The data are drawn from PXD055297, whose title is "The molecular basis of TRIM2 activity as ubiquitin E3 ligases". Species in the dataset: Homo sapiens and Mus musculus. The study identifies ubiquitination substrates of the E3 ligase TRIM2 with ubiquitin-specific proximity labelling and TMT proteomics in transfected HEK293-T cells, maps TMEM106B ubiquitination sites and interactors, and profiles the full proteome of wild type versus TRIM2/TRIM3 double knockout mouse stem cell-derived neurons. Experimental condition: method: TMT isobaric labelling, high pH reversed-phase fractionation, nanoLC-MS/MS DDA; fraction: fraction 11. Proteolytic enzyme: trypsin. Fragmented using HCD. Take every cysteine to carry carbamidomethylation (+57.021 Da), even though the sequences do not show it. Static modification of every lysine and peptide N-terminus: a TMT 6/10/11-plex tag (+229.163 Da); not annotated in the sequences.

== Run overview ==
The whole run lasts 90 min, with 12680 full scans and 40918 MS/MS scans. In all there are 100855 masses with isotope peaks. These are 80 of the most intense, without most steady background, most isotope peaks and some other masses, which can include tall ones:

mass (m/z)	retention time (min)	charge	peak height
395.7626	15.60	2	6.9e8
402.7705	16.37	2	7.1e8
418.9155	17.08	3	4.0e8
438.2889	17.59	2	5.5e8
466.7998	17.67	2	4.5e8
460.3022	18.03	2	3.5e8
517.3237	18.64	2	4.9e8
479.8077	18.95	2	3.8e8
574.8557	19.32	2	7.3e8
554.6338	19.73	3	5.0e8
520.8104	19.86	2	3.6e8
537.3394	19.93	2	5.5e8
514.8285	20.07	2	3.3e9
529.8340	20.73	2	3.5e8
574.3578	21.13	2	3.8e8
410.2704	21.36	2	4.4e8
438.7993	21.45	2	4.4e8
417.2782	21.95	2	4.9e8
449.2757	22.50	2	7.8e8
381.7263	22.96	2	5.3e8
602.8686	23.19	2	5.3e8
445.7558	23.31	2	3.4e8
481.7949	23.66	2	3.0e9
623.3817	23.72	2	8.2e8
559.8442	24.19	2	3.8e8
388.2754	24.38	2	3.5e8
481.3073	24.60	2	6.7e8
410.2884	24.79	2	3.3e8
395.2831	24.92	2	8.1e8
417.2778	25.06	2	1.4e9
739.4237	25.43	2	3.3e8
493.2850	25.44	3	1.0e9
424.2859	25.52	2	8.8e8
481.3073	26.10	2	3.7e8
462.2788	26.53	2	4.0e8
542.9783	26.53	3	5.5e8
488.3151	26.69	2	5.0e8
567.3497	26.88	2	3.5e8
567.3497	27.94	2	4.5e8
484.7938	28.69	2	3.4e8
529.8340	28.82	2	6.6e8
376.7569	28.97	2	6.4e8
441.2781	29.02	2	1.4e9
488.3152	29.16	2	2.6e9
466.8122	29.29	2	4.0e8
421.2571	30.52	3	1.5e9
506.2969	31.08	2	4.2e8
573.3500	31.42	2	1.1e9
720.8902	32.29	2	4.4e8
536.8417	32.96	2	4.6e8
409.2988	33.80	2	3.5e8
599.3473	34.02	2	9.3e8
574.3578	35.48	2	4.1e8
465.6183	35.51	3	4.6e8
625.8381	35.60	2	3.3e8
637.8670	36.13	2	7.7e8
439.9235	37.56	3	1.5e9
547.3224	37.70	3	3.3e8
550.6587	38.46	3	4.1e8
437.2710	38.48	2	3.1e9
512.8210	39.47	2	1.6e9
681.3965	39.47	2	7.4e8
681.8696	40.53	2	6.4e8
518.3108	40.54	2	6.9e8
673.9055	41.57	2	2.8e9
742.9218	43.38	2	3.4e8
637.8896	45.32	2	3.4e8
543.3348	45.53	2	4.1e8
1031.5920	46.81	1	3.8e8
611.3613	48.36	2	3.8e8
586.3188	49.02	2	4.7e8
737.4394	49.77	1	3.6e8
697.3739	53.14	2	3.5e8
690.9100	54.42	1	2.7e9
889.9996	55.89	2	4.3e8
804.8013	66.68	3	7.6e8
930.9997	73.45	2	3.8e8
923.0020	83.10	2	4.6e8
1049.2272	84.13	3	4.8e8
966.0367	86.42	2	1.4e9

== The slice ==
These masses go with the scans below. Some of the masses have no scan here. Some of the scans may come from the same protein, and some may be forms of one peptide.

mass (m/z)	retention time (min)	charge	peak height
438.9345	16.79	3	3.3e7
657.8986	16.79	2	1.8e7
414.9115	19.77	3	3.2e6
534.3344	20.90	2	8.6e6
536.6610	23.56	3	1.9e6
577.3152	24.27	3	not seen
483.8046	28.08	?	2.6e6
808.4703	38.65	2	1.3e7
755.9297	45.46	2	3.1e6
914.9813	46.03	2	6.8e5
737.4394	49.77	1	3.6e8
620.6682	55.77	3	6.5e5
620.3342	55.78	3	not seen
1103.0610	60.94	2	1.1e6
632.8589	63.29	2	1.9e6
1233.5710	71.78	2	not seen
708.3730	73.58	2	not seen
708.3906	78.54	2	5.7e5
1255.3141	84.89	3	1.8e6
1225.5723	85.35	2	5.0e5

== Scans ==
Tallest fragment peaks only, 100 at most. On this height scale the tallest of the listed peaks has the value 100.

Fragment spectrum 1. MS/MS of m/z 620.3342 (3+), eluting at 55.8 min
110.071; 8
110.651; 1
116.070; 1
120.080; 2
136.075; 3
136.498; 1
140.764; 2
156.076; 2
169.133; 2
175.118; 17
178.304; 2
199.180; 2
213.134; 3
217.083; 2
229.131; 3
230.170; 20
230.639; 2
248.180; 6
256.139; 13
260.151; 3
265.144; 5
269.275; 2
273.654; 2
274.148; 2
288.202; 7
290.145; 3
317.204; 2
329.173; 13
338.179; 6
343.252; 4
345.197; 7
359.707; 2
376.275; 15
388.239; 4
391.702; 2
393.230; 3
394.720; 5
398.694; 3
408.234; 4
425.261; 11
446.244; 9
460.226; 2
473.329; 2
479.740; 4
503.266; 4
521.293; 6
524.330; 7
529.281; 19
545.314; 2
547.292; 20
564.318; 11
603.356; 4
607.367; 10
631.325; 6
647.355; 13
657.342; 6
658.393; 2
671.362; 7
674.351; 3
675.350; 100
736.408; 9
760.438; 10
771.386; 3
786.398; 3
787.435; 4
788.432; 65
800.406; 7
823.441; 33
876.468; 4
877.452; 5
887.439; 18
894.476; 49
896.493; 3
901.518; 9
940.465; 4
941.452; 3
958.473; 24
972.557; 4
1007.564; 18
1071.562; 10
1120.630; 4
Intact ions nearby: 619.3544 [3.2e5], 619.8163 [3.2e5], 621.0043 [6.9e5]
Proposed peptides:
- DTTQLLASEM[Oxidation]VHLR (confidence 99%)
From: Calmodulin-regulated spectrin-associated protein 2 (Camsap2, Q8C1B1)
Marked peaks: 110.071 imm H | 175.118 y1 | 213.134 y3^2+ | 217.083 int(SE) | 230.170 tag ion | 288.202 y2 | 317.204 a1 | 345.197 b1 | 391.702 y6-H2O^2+ | 408.234 y3-NH3 | 425.261 y3 | 446.244 b2 | 479.740 y8^2+ | 524.330 y4 | 529.281 b3-H2O | 547.292 b3 | 607.367 y5-CH4SO | 647.355 a4 | 657.342 b4-H2O | 671.362 y5 | 675.350 b4 | 736.408 y6-CH4SO | 760.438 a5 | 786.398 b12^2+ | 788.432 b5 | 800.406 y6 | 823.441 y7-CH4SO | 887.439 y7 | 894.476 y8-CH4SO | 901.518 b6 | 940.465 y8-H2O | 941.452 y8-NH3 | 958.473 y8 | 972.557 b7 | 1007.564 y9-CH4SO | 1071.562 y9

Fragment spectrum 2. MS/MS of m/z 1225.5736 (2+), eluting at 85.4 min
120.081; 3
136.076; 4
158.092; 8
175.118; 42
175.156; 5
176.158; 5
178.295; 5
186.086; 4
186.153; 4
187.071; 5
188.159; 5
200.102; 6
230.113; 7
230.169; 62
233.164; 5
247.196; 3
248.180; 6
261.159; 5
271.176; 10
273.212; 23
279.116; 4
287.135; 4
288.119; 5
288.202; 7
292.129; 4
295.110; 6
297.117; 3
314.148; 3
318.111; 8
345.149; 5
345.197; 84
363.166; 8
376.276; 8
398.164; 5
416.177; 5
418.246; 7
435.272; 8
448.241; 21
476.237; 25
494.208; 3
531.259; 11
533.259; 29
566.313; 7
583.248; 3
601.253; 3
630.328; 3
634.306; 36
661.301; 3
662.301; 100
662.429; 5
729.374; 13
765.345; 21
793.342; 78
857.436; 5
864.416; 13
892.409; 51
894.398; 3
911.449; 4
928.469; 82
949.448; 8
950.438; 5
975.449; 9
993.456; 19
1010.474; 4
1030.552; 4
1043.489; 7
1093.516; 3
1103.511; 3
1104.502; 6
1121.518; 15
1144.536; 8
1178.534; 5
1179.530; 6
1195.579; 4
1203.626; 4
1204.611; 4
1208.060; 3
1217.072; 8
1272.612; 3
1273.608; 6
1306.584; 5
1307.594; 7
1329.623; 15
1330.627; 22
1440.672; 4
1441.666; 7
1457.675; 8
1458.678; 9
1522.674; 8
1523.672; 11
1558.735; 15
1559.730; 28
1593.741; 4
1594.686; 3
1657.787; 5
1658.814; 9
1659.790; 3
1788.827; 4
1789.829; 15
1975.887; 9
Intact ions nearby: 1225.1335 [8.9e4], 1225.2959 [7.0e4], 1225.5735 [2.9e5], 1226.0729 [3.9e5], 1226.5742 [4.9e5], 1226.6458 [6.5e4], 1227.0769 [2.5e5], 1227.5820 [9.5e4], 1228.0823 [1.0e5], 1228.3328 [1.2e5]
Proposed peptides:
- DMGEMVTQGQTDAQYMFLR (confidence 99%)
From: Spectrin beta chain, non-erythrocytic 1 (Sptbn1, Q62261)
Marked peaks: 120.081 imm F | 136.076 imm Y | 158.092 y1-NH3 | 175.118 y1 | 186.086 int(QG) | 187.071 int(GE) | 200.102 int(AQ) | 230.113 int(TQ) | 230.169 tag ion | 233.164 int(FL-CO) | 261.159 int(FL) | 271.176 y2-NH3 | 279.116 int(MF) | 287.135 int(TQG) | 288.119 int(TDA) | 288.202 y2 | 292.129 int(QY) | 295.110 int(YM) | 318.111 int(MGE) | 345.197 b1 | 363.166 int(AQY) | 416.177 int(QTDA) | 418.246 y3-NH3 | 435.272 y3 | 448.241 a2 | 476.237 b2 | 494.208 int(AQYM) | 533.259 b3 | 566.313 y4 | 634.306 a4 | 662.301 b4 | 729.374 y5 | 765.345 a5 | 793.342 b5 | 857.436 y6 | 864.416 a6 | 892.409 b6 | 911.449 y7-NH3 | 928.469 y7 | 950.438 y16-H2O^2+ | 975.449 b7-H2O | 993.456 b7 | 1043.489 y8 | 1093.516 a8 | 1103.511 b8-H2O | 1104.502 b8-NH3 | 1121.518 b8 | 1144.536 y9 | 1178.534 b9 | 1179.530 b9 M+1 | 1217.072 prec-NH3^2+ | 1272.612 y10 | 1306.584 b10 | 1307.594 b10 M+1 | 1329.623 y11 | 1330.627 y11 M+1 | 1440.672 y12-NH3 | 1441.666 y12-NH3 M+1 | 1457.675 y12 | 1458.678 y12 M+1 | 1522.674 b12 | 1523.672 b12 M+1 | 1558.735 y13 | 1559.730 y13 M+1 | 1657.787 y14 | 1788.827 y15

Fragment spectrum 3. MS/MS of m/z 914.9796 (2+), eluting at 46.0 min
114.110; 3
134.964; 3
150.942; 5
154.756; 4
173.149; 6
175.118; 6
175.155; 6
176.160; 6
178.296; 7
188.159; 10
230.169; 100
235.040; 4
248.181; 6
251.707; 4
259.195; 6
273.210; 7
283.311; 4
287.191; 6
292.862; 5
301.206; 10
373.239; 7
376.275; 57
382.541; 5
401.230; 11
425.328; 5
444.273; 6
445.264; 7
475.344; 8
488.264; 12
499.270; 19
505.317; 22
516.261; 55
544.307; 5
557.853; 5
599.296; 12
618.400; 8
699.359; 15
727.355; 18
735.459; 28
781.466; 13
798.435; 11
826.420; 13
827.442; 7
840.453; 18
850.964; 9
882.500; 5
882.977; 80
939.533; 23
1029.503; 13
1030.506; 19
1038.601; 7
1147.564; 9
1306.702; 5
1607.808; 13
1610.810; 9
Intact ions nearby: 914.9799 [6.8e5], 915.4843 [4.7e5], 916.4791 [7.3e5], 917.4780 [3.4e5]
Proposed peptides:
- GNDM[Oxidation]QVGTYIEK (confidence 99%)
From: NADH-ubiquinone oxidoreductase 75 kDa subunit, mitochondrial (Ndufs1, Q91VD9)
Marked peaks: 230.169 tag ion | 259.195 a1 | 287.191 b1 | 373.239 a2 | 376.275 y1 | 401.230 b2 | 488.264 a3 | 505.317 y2 | 516.261 b3 | 599.296 b4-CH4SO | 618.400 y3 | 727.355 b5-CH4SO | 781.466 y4 | 826.420 b6-CH4SO | 882.977 prec-CH4SO^2+ | 939.533 y6 | 1038.601 y7

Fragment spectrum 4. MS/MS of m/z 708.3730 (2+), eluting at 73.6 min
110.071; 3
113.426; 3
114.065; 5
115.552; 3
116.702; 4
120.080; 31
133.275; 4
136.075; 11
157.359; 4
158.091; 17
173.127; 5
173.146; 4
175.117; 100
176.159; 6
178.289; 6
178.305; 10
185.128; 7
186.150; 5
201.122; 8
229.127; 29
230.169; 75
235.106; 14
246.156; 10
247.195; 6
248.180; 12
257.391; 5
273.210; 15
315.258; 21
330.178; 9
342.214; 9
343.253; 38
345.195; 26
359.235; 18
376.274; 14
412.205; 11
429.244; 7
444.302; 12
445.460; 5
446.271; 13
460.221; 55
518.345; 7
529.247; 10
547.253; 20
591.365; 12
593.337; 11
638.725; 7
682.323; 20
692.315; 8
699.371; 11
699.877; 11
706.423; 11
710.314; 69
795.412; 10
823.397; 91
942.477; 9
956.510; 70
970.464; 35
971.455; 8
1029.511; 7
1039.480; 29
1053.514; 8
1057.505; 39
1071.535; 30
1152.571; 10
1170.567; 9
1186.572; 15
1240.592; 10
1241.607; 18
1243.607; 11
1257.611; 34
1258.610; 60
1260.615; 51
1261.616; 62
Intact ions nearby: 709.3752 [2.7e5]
Proposed peptides:
- DDSYLFSLAR (confidence 99%)
From: Atrial natriuretic peptide receptor 3 (Npr3, P70180)
Marked peaks: 120.080 imm F | 136.075 imm Y | 158.091 y1-NH3 | 173.127 int(SL-CO) | 175.117 y1 | 185.128 int(LA) | 201.122 int(SL) | 229.127 y2-NH3 | 230.169 tag ion | 235.106 int(FS) | 246.156 y2 | 342.214 y3-NH3 | 345.195 b1 | 359.235 y3 | 429.244 y4-NH3 | 446.271 y4 | 460.221 b2 | 529.247 b3-H2O | 547.253 b3 | 593.337 y5 | 682.323 a4 | 699.371 prec-H2O^2+ | 699.877 prec-H2O^2+ M+1 | 706.423 y6 | 710.314 b4 | 823.397 b5 | 956.510 y8 | 970.464 b6 | 1039.480 b7-H2O | 1053.514 y9-H2O | 1057.505 b7 | 1071.535 y9 | 1152.571 b8-H2O | 1170.567 b8 | 1241.607 b9

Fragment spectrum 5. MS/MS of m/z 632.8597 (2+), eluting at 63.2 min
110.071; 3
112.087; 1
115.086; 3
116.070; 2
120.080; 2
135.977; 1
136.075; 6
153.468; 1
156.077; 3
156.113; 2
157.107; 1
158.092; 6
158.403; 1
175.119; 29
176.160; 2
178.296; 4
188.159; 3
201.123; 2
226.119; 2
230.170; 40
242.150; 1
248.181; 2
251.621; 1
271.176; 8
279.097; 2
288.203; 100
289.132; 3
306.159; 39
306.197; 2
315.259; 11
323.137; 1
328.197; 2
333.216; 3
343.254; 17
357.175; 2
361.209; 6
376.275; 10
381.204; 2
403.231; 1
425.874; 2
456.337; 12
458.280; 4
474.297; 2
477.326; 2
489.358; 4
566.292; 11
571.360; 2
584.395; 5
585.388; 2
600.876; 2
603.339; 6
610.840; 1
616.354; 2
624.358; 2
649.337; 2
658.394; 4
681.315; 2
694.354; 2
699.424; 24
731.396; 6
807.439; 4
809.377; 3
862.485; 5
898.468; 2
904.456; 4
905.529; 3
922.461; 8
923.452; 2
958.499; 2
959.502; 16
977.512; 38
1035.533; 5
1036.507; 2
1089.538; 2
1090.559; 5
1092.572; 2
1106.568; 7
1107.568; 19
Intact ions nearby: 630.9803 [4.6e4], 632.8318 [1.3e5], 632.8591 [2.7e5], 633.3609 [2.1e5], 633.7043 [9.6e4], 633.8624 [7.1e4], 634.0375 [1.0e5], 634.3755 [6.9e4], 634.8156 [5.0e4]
Proposed peptides:
- LLQDYDLR (confidence 99%)
From: Calmodulin-regulated spectrin-associated protein 2 (Camsap2, Q8C1B1)
Marked peaks: 112.087 imm R-NH3 | 136.075 imm Y | 157.107 y1-H2O | 158.092 y1-NH3 | 175.119 y1 | 230.170 tag ion | 242.150 int(LQ) | 271.176 y2-NH3 | 279.097 int(DY) | 288.203 y2 | 315.259 a1 | 343.254 b1 | 357.175 int(LQD) | 403.231 y3 | 456.337 b2 | 566.292 y4 | 584.395 b3 | 681.315 y5 | 699.424 b4 | 809.377 y6 | 862.485 b5 | 904.456 y7-H2O | 922.461 y7 | 959.502 b6-H2O | 977.512 b6

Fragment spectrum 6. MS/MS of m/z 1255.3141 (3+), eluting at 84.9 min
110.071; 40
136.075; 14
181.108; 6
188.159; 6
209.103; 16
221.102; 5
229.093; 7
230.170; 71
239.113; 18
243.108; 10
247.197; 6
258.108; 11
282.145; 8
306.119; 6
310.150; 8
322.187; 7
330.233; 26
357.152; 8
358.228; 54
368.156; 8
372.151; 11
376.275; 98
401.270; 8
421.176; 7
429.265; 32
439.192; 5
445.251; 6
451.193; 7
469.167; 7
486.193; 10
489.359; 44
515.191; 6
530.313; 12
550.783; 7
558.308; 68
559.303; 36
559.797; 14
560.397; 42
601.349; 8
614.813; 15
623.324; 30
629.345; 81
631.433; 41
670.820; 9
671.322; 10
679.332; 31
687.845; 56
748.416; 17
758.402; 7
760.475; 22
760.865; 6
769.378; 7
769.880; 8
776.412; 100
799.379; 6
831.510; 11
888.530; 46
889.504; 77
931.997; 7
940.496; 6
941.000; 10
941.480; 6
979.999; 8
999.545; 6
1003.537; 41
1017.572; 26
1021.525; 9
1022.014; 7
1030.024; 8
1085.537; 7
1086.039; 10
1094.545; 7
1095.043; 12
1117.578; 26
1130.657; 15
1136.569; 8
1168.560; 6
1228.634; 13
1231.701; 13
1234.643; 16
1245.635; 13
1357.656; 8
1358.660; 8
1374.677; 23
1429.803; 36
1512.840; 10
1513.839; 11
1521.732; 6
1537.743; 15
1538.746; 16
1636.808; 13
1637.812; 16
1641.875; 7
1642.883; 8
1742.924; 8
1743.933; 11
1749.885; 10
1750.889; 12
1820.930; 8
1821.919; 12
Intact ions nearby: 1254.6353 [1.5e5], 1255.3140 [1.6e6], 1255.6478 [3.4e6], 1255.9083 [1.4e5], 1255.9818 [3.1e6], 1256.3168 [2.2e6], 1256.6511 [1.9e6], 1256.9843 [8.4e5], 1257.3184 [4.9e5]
Proposed peptides:
- QAEAFLNNQEYVLAHTEM[Oxidation]PTTLEGAEAAIK (confidence 99%)
From: Spectrin beta chain, non-erythrocytic 1 (Sptbn1, Q62261)
Marked peaks: 110.071 imm H | 136.075 imm Y | 181.108 int(AH-CO) | 209.103 int(AH) | 221.102 int(HT-H2O) | 229.093 int(NN) | 230.170 tag ion | 239.113 int(HT) | 243.108 int(NQ) | 258.108 int(QE) | 310.150 int(AHT) | 322.187 int(LAH) | 330.233 a1 | 357.152 int(NNQ) | 358.228 b1 | 368.156 int(HTE) | 372.151 int(NQE) | 376.275 y1 | 401.270 a2 | 429.265 b2 | 439.192 int(AHTE) | 486.193 int(NNQE) | 489.359 y2 | 515.191 int(HTEM[Oxidation]) | 530.313 a3 | 558.308 b3 | 560.397 y3 | 601.349 a4 | 629.345 b4 | 631.433 y4 | 748.416 a5 | 758.402 b5-H2O | 760.475 y5 | 776.412 b5 | 831.510 y6 | 888.530 y7 | 889.504 b6 | 1003.537 b7 | 1017.572 y8 | 1030.024 b16^2+ | 1085.537 b17-H2O^2+ | 1086.039 b17-NH3^2+ | 1094.545 b17^2+ | 1095.043 b17^2+ M+1 | 1117.578 b8 | 1130.657 y9 | 1231.701 y10 | 1245.635 b9 | 1357.656 b10-NH3 | 1358.660 b10-NH3 M+1 | 1374.677 b10 | 1429.803 y12 | 1512.840 y13-CH4SO | 1513.839 y13-CH4SO M+1 | 1537.743 b11 | 1538.746 b11 M+1 | 1636.808 b12 | 1637.812 b12 M+1 | 1641.875 y14-CH4SO | 1642.883 y14-CH4SO M+1 | 1742.924 y15-CH4SO | 1743.933 y15-CH4SO M+1 | 1749.885 b13 | 1750.889 b13 M+1 | 1820.930 b14 | 1821.919 b14 M+1

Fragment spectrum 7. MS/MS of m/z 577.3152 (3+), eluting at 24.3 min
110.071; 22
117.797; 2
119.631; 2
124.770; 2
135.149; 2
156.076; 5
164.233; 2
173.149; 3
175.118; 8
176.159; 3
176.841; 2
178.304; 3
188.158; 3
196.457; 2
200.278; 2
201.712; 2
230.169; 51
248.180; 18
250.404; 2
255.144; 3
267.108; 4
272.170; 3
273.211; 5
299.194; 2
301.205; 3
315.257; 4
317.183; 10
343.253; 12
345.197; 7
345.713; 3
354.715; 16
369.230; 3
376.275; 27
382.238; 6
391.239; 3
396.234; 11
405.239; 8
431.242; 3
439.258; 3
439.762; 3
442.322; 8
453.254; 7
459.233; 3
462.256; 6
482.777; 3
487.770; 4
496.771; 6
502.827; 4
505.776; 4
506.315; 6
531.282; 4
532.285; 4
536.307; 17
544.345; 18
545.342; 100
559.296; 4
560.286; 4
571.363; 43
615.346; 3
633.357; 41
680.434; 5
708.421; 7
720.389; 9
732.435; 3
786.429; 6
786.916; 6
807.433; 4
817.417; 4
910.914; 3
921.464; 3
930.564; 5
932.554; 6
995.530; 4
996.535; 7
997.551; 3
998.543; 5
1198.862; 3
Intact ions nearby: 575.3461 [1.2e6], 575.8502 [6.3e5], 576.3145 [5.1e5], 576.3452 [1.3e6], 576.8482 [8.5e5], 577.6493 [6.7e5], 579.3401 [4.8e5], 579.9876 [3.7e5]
Proposed peptides:
- IVEHTNSSPCK (confidence 99%)
From: Atrial natriuretic peptide receptor 3 (Npr3, P70180)
Marked peaks: 110.071 imm H | 230.169 tag ion | 267.108 int(EH) | 315.257 a1 | 317.183 y3^2+ | 343.253 b1 | 345.713 b4-H2O^2+ | 354.715 b4^2+ | 376.275 y1 | 396.234 b5-H2O^2+ | 405.239 b5^2+ | 442.322 b2 | 453.254 b6-H2O^2+ | 462.256 b6^2+ | 496.771 b7-H2O^2+ | 505.776 b7^2+ | 536.307 y2 | 571.363 b3 | 615.346 y3-H2O | 633.357 y3 | 708.421 b4 | 720.389 y4 | 921.464 y6

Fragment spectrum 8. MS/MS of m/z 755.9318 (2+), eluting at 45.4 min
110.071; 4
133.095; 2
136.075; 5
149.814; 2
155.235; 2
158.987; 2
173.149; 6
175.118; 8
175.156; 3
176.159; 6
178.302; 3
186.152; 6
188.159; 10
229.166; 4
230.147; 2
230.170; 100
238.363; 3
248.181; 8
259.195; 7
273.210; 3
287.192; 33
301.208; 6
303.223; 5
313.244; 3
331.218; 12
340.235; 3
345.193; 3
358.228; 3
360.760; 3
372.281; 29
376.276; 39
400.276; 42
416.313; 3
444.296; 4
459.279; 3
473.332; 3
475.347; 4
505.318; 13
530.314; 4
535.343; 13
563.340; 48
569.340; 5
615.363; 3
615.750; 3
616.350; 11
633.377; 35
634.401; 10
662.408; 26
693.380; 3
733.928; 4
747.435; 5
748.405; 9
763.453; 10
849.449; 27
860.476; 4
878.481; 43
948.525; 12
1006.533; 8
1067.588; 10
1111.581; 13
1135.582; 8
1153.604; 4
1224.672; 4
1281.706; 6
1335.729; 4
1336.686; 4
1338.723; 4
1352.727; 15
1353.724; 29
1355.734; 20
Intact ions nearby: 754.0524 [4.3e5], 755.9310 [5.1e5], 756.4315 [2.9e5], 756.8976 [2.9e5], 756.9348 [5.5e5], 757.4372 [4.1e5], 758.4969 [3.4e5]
Proposed peptides:
- GLYVTDQEK (confidence 99%)
From: Calmodulin-regulated spectrin-associated protein 2 (Camsap2, Q8C1B1)
Marked peaks: 136.075 imm Y | 230.170 tag ion | 259.195 a1 | 287.192 b1 | 372.281 a2 | 376.276 y1 | 400.276 b2 | 505.318 y2 | 535.343 a3 | 563.340 b3 | 615.363 y3-H2O | 616.350 y3-NH3 | 633.377 y3 | 662.408 b4 | 748.405 y4 | 763.453 b5 | 849.449 y5 | 860.476 b6-H2O | 878.481 b6 | 948.525 y6 | 1006.533 b7 | 1111.581 y7 | 1135.582 b8 | 1224.672 y8

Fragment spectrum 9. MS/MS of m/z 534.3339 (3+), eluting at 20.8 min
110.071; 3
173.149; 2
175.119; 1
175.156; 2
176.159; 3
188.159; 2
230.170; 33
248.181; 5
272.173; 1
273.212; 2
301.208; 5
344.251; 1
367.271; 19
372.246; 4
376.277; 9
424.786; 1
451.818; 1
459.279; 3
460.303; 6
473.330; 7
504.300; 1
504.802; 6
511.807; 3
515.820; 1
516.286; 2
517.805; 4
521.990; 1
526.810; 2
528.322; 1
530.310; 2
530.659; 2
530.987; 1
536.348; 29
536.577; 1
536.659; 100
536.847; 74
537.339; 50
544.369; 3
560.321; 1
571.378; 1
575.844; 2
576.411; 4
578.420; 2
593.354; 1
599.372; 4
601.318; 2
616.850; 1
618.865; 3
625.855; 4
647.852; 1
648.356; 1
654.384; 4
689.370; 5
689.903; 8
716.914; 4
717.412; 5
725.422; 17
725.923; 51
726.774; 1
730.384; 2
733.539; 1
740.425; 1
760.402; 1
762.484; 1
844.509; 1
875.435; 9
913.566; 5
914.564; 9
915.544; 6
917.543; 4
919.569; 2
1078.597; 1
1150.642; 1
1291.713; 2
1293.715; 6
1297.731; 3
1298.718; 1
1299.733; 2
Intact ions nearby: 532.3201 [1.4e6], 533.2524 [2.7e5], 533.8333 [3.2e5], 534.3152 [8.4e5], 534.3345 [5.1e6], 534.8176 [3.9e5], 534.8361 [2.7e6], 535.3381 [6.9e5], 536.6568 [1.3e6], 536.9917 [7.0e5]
Proposed peptides: not identified

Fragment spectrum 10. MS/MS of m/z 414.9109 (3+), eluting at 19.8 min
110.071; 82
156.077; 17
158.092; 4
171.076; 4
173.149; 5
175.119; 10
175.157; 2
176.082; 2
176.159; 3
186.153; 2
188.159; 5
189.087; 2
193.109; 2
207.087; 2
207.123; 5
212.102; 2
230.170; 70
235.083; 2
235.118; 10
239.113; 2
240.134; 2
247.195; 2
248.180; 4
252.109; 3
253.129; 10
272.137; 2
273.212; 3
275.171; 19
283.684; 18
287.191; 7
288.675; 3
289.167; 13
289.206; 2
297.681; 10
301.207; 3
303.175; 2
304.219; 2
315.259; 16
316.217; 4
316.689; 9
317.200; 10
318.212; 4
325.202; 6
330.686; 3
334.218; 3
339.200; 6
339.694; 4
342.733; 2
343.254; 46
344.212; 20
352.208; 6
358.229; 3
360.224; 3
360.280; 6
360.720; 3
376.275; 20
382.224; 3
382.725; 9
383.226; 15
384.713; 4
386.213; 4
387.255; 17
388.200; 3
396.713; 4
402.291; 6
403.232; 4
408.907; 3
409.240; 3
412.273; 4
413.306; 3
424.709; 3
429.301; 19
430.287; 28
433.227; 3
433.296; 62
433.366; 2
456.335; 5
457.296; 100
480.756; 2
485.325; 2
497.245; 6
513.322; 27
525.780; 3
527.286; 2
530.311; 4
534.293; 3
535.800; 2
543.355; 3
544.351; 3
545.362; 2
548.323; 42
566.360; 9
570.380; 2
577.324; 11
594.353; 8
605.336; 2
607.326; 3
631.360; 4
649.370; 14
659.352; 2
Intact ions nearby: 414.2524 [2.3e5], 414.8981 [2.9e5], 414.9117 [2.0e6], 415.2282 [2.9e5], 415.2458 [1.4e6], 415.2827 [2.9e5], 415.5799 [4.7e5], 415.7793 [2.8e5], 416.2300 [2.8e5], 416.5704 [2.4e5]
Proposed peptides:
- LNHTDGK (confidence 98%)
From: Calmodulin-regulated spectrin-associated protein 2 (Camsap2, Q8C1B1)
Marked peaks: 110.071 imm H | 230.170 tag ion | 239.113 int(HT) | 252.109 int(NH) | 288.675 b3-H2O^2+ | 289.167 b3-NH3^2+ | 297.681 b3^2+ | 315.259 a1 | 339.200 b4-H2O^2+ | 339.694 b4-NH3^2+ | 343.254 b1 | 376.275 y1 | 384.713 y5-H2O^2+ | 396.713 b5-H2O^2+ | 408.907 prec-H2O^3+ | 409.240 prec-H2O^3+ M+1 | 429.301 a2 | 433.296 y2 | 457.296 b2 | 530.311 y3-H2O | 548.323 y3 | 566.360 a3 | 577.324 b3-NH3 | 594.353 b3 | 631.360 y4-H2O | 649.370 y4

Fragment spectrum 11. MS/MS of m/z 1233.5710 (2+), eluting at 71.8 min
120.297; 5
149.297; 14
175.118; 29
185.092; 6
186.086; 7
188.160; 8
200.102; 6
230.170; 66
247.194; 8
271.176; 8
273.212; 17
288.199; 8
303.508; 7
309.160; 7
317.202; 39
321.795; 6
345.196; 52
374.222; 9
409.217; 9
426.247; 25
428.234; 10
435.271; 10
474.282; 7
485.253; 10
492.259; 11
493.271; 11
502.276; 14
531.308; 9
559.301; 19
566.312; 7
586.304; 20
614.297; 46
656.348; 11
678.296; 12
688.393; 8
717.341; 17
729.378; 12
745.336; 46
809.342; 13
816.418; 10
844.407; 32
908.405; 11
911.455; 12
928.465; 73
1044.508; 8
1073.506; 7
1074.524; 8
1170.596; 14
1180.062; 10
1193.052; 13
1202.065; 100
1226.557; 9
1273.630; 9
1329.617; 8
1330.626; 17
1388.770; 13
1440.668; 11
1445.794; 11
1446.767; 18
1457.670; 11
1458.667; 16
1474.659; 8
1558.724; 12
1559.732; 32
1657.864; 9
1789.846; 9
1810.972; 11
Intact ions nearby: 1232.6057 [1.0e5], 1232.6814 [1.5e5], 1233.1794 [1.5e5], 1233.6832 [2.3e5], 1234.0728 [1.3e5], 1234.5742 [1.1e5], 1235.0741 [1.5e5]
Compared with scan 2, the neutral mass is about 15.99 Da heavier. Recurring here: that scan's y2, y3, y4, y5, y7, y11, y12 and y13. Moved by the same mass: scan 2's b4 to 678.296, b5 to 809.342, b6 to 908.405.
Proposed peptides:
- DM[Oxidation]GEMVTQGQTDAQYMFLR (confidence 98%)
From: Spectrin beta chain, non-erythrocytic 1 (Sptbn1, Q62261)
Marked peaks: 175.118 y1 | 230.170 tag ion | 271.176 y2-NH3 | 288.199 y2 | 317.202 a1 | 345.196 b1 | 428.234 b2-CH4SO | 435.271 y3 | 485.253 b3-CH4SO | 566.312 y4 | 614.297 b4-CH4SO | 678.296 b4 | 729.378 y5 | 745.336 b5-CH4SO | 809.342 b5 | 844.407 b6-CH4SO | 908.405 b6 | 911.455 y7-NH3 | 928.465 y7 | 1073.506 b8-CH4SO | 1329.617 y11 | 1440.668 y12-NH3 | 1457.670 y12 | 1458.667 y12 M+1 | 1474.659 b12-CH4SO | 1558.724 y13

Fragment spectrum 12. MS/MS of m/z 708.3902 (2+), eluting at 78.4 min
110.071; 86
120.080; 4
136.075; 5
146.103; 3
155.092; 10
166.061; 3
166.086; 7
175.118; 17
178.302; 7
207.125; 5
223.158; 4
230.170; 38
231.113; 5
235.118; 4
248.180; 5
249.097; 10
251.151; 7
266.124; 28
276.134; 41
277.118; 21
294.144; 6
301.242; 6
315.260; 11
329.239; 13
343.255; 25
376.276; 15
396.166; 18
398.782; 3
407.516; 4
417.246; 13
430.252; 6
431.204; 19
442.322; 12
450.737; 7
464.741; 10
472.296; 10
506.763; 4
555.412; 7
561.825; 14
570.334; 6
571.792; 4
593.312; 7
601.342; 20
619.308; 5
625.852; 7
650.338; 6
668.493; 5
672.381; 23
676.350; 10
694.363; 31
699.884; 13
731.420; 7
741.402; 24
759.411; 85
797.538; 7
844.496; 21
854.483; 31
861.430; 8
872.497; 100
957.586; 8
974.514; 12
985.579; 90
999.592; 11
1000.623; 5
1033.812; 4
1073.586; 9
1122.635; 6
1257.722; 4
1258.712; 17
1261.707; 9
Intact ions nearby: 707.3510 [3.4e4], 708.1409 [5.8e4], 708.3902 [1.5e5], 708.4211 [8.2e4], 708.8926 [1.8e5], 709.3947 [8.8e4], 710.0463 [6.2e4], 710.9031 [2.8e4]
Proposed peptides:
- LEEASLLHQF (confidence 99%)
From: Spectrin beta chain, non-erythrocytic 1 (Sptbn1, Q62261)
Marked peaks: 110.071 imm H | 120.080 imm F | 166.086 y1 | 223.158 int(LH-CO) | 230.170 tag ion | 251.151 int(LH) | 266.124 int(HQ) | 276.134 y2-H2O | 277.118 y2-NH3 | 294.144 y2 | 315.260 a1 | 343.255 b1 | 431.204 y3 | 472.296 b2 | 561.825 b8^2+ | 601.342 b3 | 625.852 b9^2+ | 672.381 b4 | 699.884 prec-NH3^2+ | 731.420 a5 | 741.402 b5-H2O | 759.411 b5 | 844.496 a6 | 854.483 b6-H2O | 872.497 b6 | 957.586 a7 | 985.579 b7 | 1122.635 b8

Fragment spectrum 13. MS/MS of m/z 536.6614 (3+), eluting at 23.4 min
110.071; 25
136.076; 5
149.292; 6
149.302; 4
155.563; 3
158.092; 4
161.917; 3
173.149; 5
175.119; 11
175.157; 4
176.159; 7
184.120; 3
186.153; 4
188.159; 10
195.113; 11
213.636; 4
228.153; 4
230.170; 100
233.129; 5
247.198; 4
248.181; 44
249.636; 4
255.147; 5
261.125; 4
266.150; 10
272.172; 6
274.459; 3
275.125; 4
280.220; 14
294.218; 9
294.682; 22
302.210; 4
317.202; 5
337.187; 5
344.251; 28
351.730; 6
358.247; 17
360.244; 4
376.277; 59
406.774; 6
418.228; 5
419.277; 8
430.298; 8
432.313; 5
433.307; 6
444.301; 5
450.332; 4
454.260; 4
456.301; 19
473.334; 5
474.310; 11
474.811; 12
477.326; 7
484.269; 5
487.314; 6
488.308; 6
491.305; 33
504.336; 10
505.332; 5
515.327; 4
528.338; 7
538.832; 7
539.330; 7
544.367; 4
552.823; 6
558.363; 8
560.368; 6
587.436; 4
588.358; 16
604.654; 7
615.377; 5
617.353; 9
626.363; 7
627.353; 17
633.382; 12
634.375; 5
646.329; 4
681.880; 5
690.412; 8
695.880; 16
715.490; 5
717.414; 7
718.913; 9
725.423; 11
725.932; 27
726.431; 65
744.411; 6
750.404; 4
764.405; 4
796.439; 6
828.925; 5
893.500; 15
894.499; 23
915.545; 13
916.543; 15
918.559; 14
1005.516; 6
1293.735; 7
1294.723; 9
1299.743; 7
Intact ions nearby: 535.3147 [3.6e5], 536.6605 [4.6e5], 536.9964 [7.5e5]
Proposed peptides:
- KQPYEQK (confidence 99%)
From: High mobility group protein B2 (Hmgb2, P30681)
Marked peaks: 136.076 imm Y | 230.170 tag ion | 266.150 y4^3+ | 294.218 b1^2+ | 358.247 b2^2+ | 376.277 y1 | 406.774 b3^2+ | 487.314 y2-NH3 | 488.308 b4^2+ | 504.336 y2 | 552.823 b5^2+ | 587.436 b1 | 615.377 y3-H2O | 633.382 y3 | 715.490 b2 | 796.439 y4 | 893.500 y5

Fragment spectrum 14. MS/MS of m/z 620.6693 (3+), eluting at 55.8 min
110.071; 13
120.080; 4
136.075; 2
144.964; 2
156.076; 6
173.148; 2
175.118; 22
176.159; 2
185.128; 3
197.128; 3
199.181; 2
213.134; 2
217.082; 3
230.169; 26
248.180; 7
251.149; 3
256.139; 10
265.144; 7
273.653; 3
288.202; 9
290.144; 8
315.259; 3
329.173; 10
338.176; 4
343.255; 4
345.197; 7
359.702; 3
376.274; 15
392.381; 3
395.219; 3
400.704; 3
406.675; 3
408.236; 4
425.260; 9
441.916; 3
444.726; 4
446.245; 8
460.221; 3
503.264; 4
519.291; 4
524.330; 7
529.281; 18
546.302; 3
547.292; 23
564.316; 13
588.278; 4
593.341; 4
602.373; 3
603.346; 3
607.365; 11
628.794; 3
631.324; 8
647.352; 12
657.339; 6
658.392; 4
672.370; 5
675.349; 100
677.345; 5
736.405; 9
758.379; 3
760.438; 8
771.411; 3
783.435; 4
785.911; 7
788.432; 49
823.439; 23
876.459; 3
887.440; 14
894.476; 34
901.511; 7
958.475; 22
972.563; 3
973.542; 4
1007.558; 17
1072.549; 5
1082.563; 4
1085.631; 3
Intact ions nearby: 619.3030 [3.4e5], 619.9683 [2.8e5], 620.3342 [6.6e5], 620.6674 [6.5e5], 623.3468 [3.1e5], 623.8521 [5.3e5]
Proposed peptides:
- DTTQLLASEM[Oxidation]VHLR selected as M+1 (confidence 99%)
From: Calmodulin-regulated spectrin-associated protein 2 (Camsap2, Q8C1B1)
Marked peaks: 110.071 imm H | 175.118 y1 | 185.128 int(LA) | 213.134 y3^2+ | 217.082 int(SE) | 230.169 tag ion | 251.149 int(HL) | 288.202 y2 | 345.197 b1 | 400.704 y6^2+ | 408.236 y3-NH3 | 425.260 y3 | 446.245 b2 | 519.291 a3 | 524.330 y4 | 529.281 b3-H2O | 547.292 b3 | 607.365 y5-CH4SO | 647.352 a4 | 657.339 b4-H2O | 675.349 b4 | 736.405 y6-CH4SO | 760.438 a5 | 771.411 b5-NH3 | 788.432 b5 | 823.439 y7-CH4SO | 887.440 y7 | 894.476 y8-CH4SO | 901.511 b6 | 958.475 y8 | 972.563 b7 | 1007.558 y9-CH4SO

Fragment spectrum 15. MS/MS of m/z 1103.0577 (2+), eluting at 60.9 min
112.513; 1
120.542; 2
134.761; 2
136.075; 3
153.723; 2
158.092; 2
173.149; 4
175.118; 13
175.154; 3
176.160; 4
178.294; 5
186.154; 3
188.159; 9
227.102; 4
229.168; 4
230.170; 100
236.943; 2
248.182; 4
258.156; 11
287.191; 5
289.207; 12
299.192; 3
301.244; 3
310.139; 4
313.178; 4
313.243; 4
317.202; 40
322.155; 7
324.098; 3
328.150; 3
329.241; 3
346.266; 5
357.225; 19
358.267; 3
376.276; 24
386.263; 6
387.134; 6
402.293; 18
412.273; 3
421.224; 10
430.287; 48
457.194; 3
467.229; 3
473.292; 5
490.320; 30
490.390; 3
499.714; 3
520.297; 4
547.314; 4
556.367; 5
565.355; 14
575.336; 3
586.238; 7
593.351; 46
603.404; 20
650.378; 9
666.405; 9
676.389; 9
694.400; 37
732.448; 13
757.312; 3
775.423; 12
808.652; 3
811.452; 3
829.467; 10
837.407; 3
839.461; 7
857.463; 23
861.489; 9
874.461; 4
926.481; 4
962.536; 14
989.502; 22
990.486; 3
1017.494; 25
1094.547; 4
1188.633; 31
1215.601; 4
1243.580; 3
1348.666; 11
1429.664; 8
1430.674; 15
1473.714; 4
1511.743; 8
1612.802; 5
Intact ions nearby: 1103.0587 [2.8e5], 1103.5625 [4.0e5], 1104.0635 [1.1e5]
Proposed peptides:
- SLYTYCPETEEINK (confidence 99%)
From: Calmodulin-regulated spectrin-associated protein 2 (Camsap2, Q8C1B1)
Marked peaks: 136.075 imm Y | 227.102 int(PE) | 230.170 tag ion | 289.207 a1 | 310.139 int(PET-H2O) | 317.202 b1 | 328.150 int(PET) | 358.267 y1-H2O | 376.276 y1 | 387.134 int(CPE) | 402.293 a2 | 412.273 b2-H2O | 430.287 b2 | 457.194 int(PETE) | 473.292 y2-NH3 | 490.320 y2 | 565.355 a3 | 575.336 b3-H2O | 586.238 int(PETEE) | 593.351 b3 | 603.404 y3 | 666.405 a4 | 676.389 b4-H2O | 694.400 b4 | 732.448 y4 | 829.467 a5 | 857.463 b5 | 861.489 y5 | 962.536 y6 | 989.502 a6 | 1017.494 b6 | 1094.547 prec-NH3^2+ | 1188.633 y8 | 1215.601 a8 | 1243.580 b8 | 1348.666 y9

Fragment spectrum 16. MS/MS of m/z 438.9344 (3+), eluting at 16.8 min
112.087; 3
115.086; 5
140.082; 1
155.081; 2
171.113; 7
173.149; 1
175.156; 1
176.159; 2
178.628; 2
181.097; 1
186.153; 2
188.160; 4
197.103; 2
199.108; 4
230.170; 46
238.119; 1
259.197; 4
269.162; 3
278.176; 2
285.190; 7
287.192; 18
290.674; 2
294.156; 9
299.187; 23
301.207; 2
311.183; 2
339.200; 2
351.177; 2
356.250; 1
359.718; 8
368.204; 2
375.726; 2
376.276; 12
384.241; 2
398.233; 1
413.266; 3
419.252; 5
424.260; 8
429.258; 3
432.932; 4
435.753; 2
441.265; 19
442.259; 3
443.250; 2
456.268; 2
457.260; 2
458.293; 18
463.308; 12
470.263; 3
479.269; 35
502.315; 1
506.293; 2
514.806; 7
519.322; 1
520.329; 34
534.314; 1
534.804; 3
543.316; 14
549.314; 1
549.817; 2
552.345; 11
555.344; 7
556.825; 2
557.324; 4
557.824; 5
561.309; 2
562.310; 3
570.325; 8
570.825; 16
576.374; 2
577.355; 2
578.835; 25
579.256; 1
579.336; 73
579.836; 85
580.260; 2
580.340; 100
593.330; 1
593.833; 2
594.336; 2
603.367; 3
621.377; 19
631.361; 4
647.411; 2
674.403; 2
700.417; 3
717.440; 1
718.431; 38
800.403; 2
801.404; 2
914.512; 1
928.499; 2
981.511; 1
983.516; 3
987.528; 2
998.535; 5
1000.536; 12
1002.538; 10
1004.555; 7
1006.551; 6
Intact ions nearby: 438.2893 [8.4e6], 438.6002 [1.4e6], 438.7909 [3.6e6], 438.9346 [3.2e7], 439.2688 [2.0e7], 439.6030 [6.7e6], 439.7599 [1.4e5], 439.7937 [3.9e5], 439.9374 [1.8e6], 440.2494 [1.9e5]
Proposed peptides:
- GPGRPTGSK (confidence 99%)
From: High mobility group protein B2 (Hmgb2, P30681)
Marked peaks: 112.087 imm R-NH3 | 230.170 tag ion | 259.197 a1 | 287.192 b1 | 290.674 b4-NH3^2+ | 299.187 b4^2+ | 311.183 int(PGR) | 339.200 b5-NH3^2+ | 356.250 a2 | 359.718 y5^2+ | 376.276 y1 | 384.241 b2 | 429.258 y6-NH3^2+ | 432.932 prec-H2O^3+ | 441.265 b3 | 463.308 y2 | 470.263 b8^2+ | 502.315 y3-H2O | 506.293 y8-NH3^2+ | 514.806 y8^2+ | 520.329 y3 | 580.340 b4-NH3 | 603.367 y4-H2O | 621.377 y4 | 700.417 y5-H2O | 718.431 y5

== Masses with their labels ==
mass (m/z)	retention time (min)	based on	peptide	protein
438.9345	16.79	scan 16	GPGRPTGSK	Hmgb2
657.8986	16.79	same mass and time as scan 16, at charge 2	GPGRPTGSK	Hmgb2
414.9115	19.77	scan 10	LNHTDGK	Camsap2
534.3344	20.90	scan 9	unlabelled	-
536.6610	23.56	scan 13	KQPYEQK	Hmgb2
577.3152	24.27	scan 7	IVEHTNSSPCK	Npr3
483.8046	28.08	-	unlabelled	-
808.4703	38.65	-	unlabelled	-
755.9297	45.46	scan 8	GLYVTDQEK	Camsap2
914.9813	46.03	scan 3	GNDM[Oxidation]QVGTYIEK	Ndufs1
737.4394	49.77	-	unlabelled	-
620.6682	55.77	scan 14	DTTQLLASEM[Oxidation]VHLR selected as M+1	Camsap2
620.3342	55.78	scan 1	DTTQLLASEM[Oxidation]VHLR	Camsap2
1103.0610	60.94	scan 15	SLYTYCPETEEINK	Camsap2
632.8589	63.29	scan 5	LLQDYDLR	Camsap2
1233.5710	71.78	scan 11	DM[Oxidation]GEMVTQGQTDAQYMFLR	Sptbn1
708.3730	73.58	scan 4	DDSYLFSLAR	Npr3
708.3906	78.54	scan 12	LEEASLLHQF	Sptbn1
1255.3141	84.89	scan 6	QAEAFLNNQEYVLAHTEM[Oxidation]PTTLEGAEAAIK	Sptbn1
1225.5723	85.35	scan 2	DMGEMVTQGQTDAQYMFLR	Sptbn1

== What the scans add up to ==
- Scans 1, 5, 8, 10, 14 and 15: 5 peptides of Calmodulin-regulated spectrin-associated protein 2 (Camsap2, Q8C1B1). These scans cover residues 111-119, 631-638, 682-688, 726-739 and 1383-1396 of its 1461 residues.
- Scans 2, 6, 11 and 12: 3 peptides of Spectrin beta chain, non-erythrocytic 1 (Sptbn1, Q62261). These scans cover residues 740-749, 1123-1141 and 1180-1209 of its 2363 residues.
- Scans 4 and 7: 2 peptides of Atrial natriuretic peptide receptor 3 (Npr3, P70180). These scans cover residues 57-66 and 459-469 of its 536 residues.
- Scans 13 and 16: 2 peptides of High mobility group protein B2 (Hmgb2, P30681). These scans cover residues 141-147 and 174-182 of its 210 residues.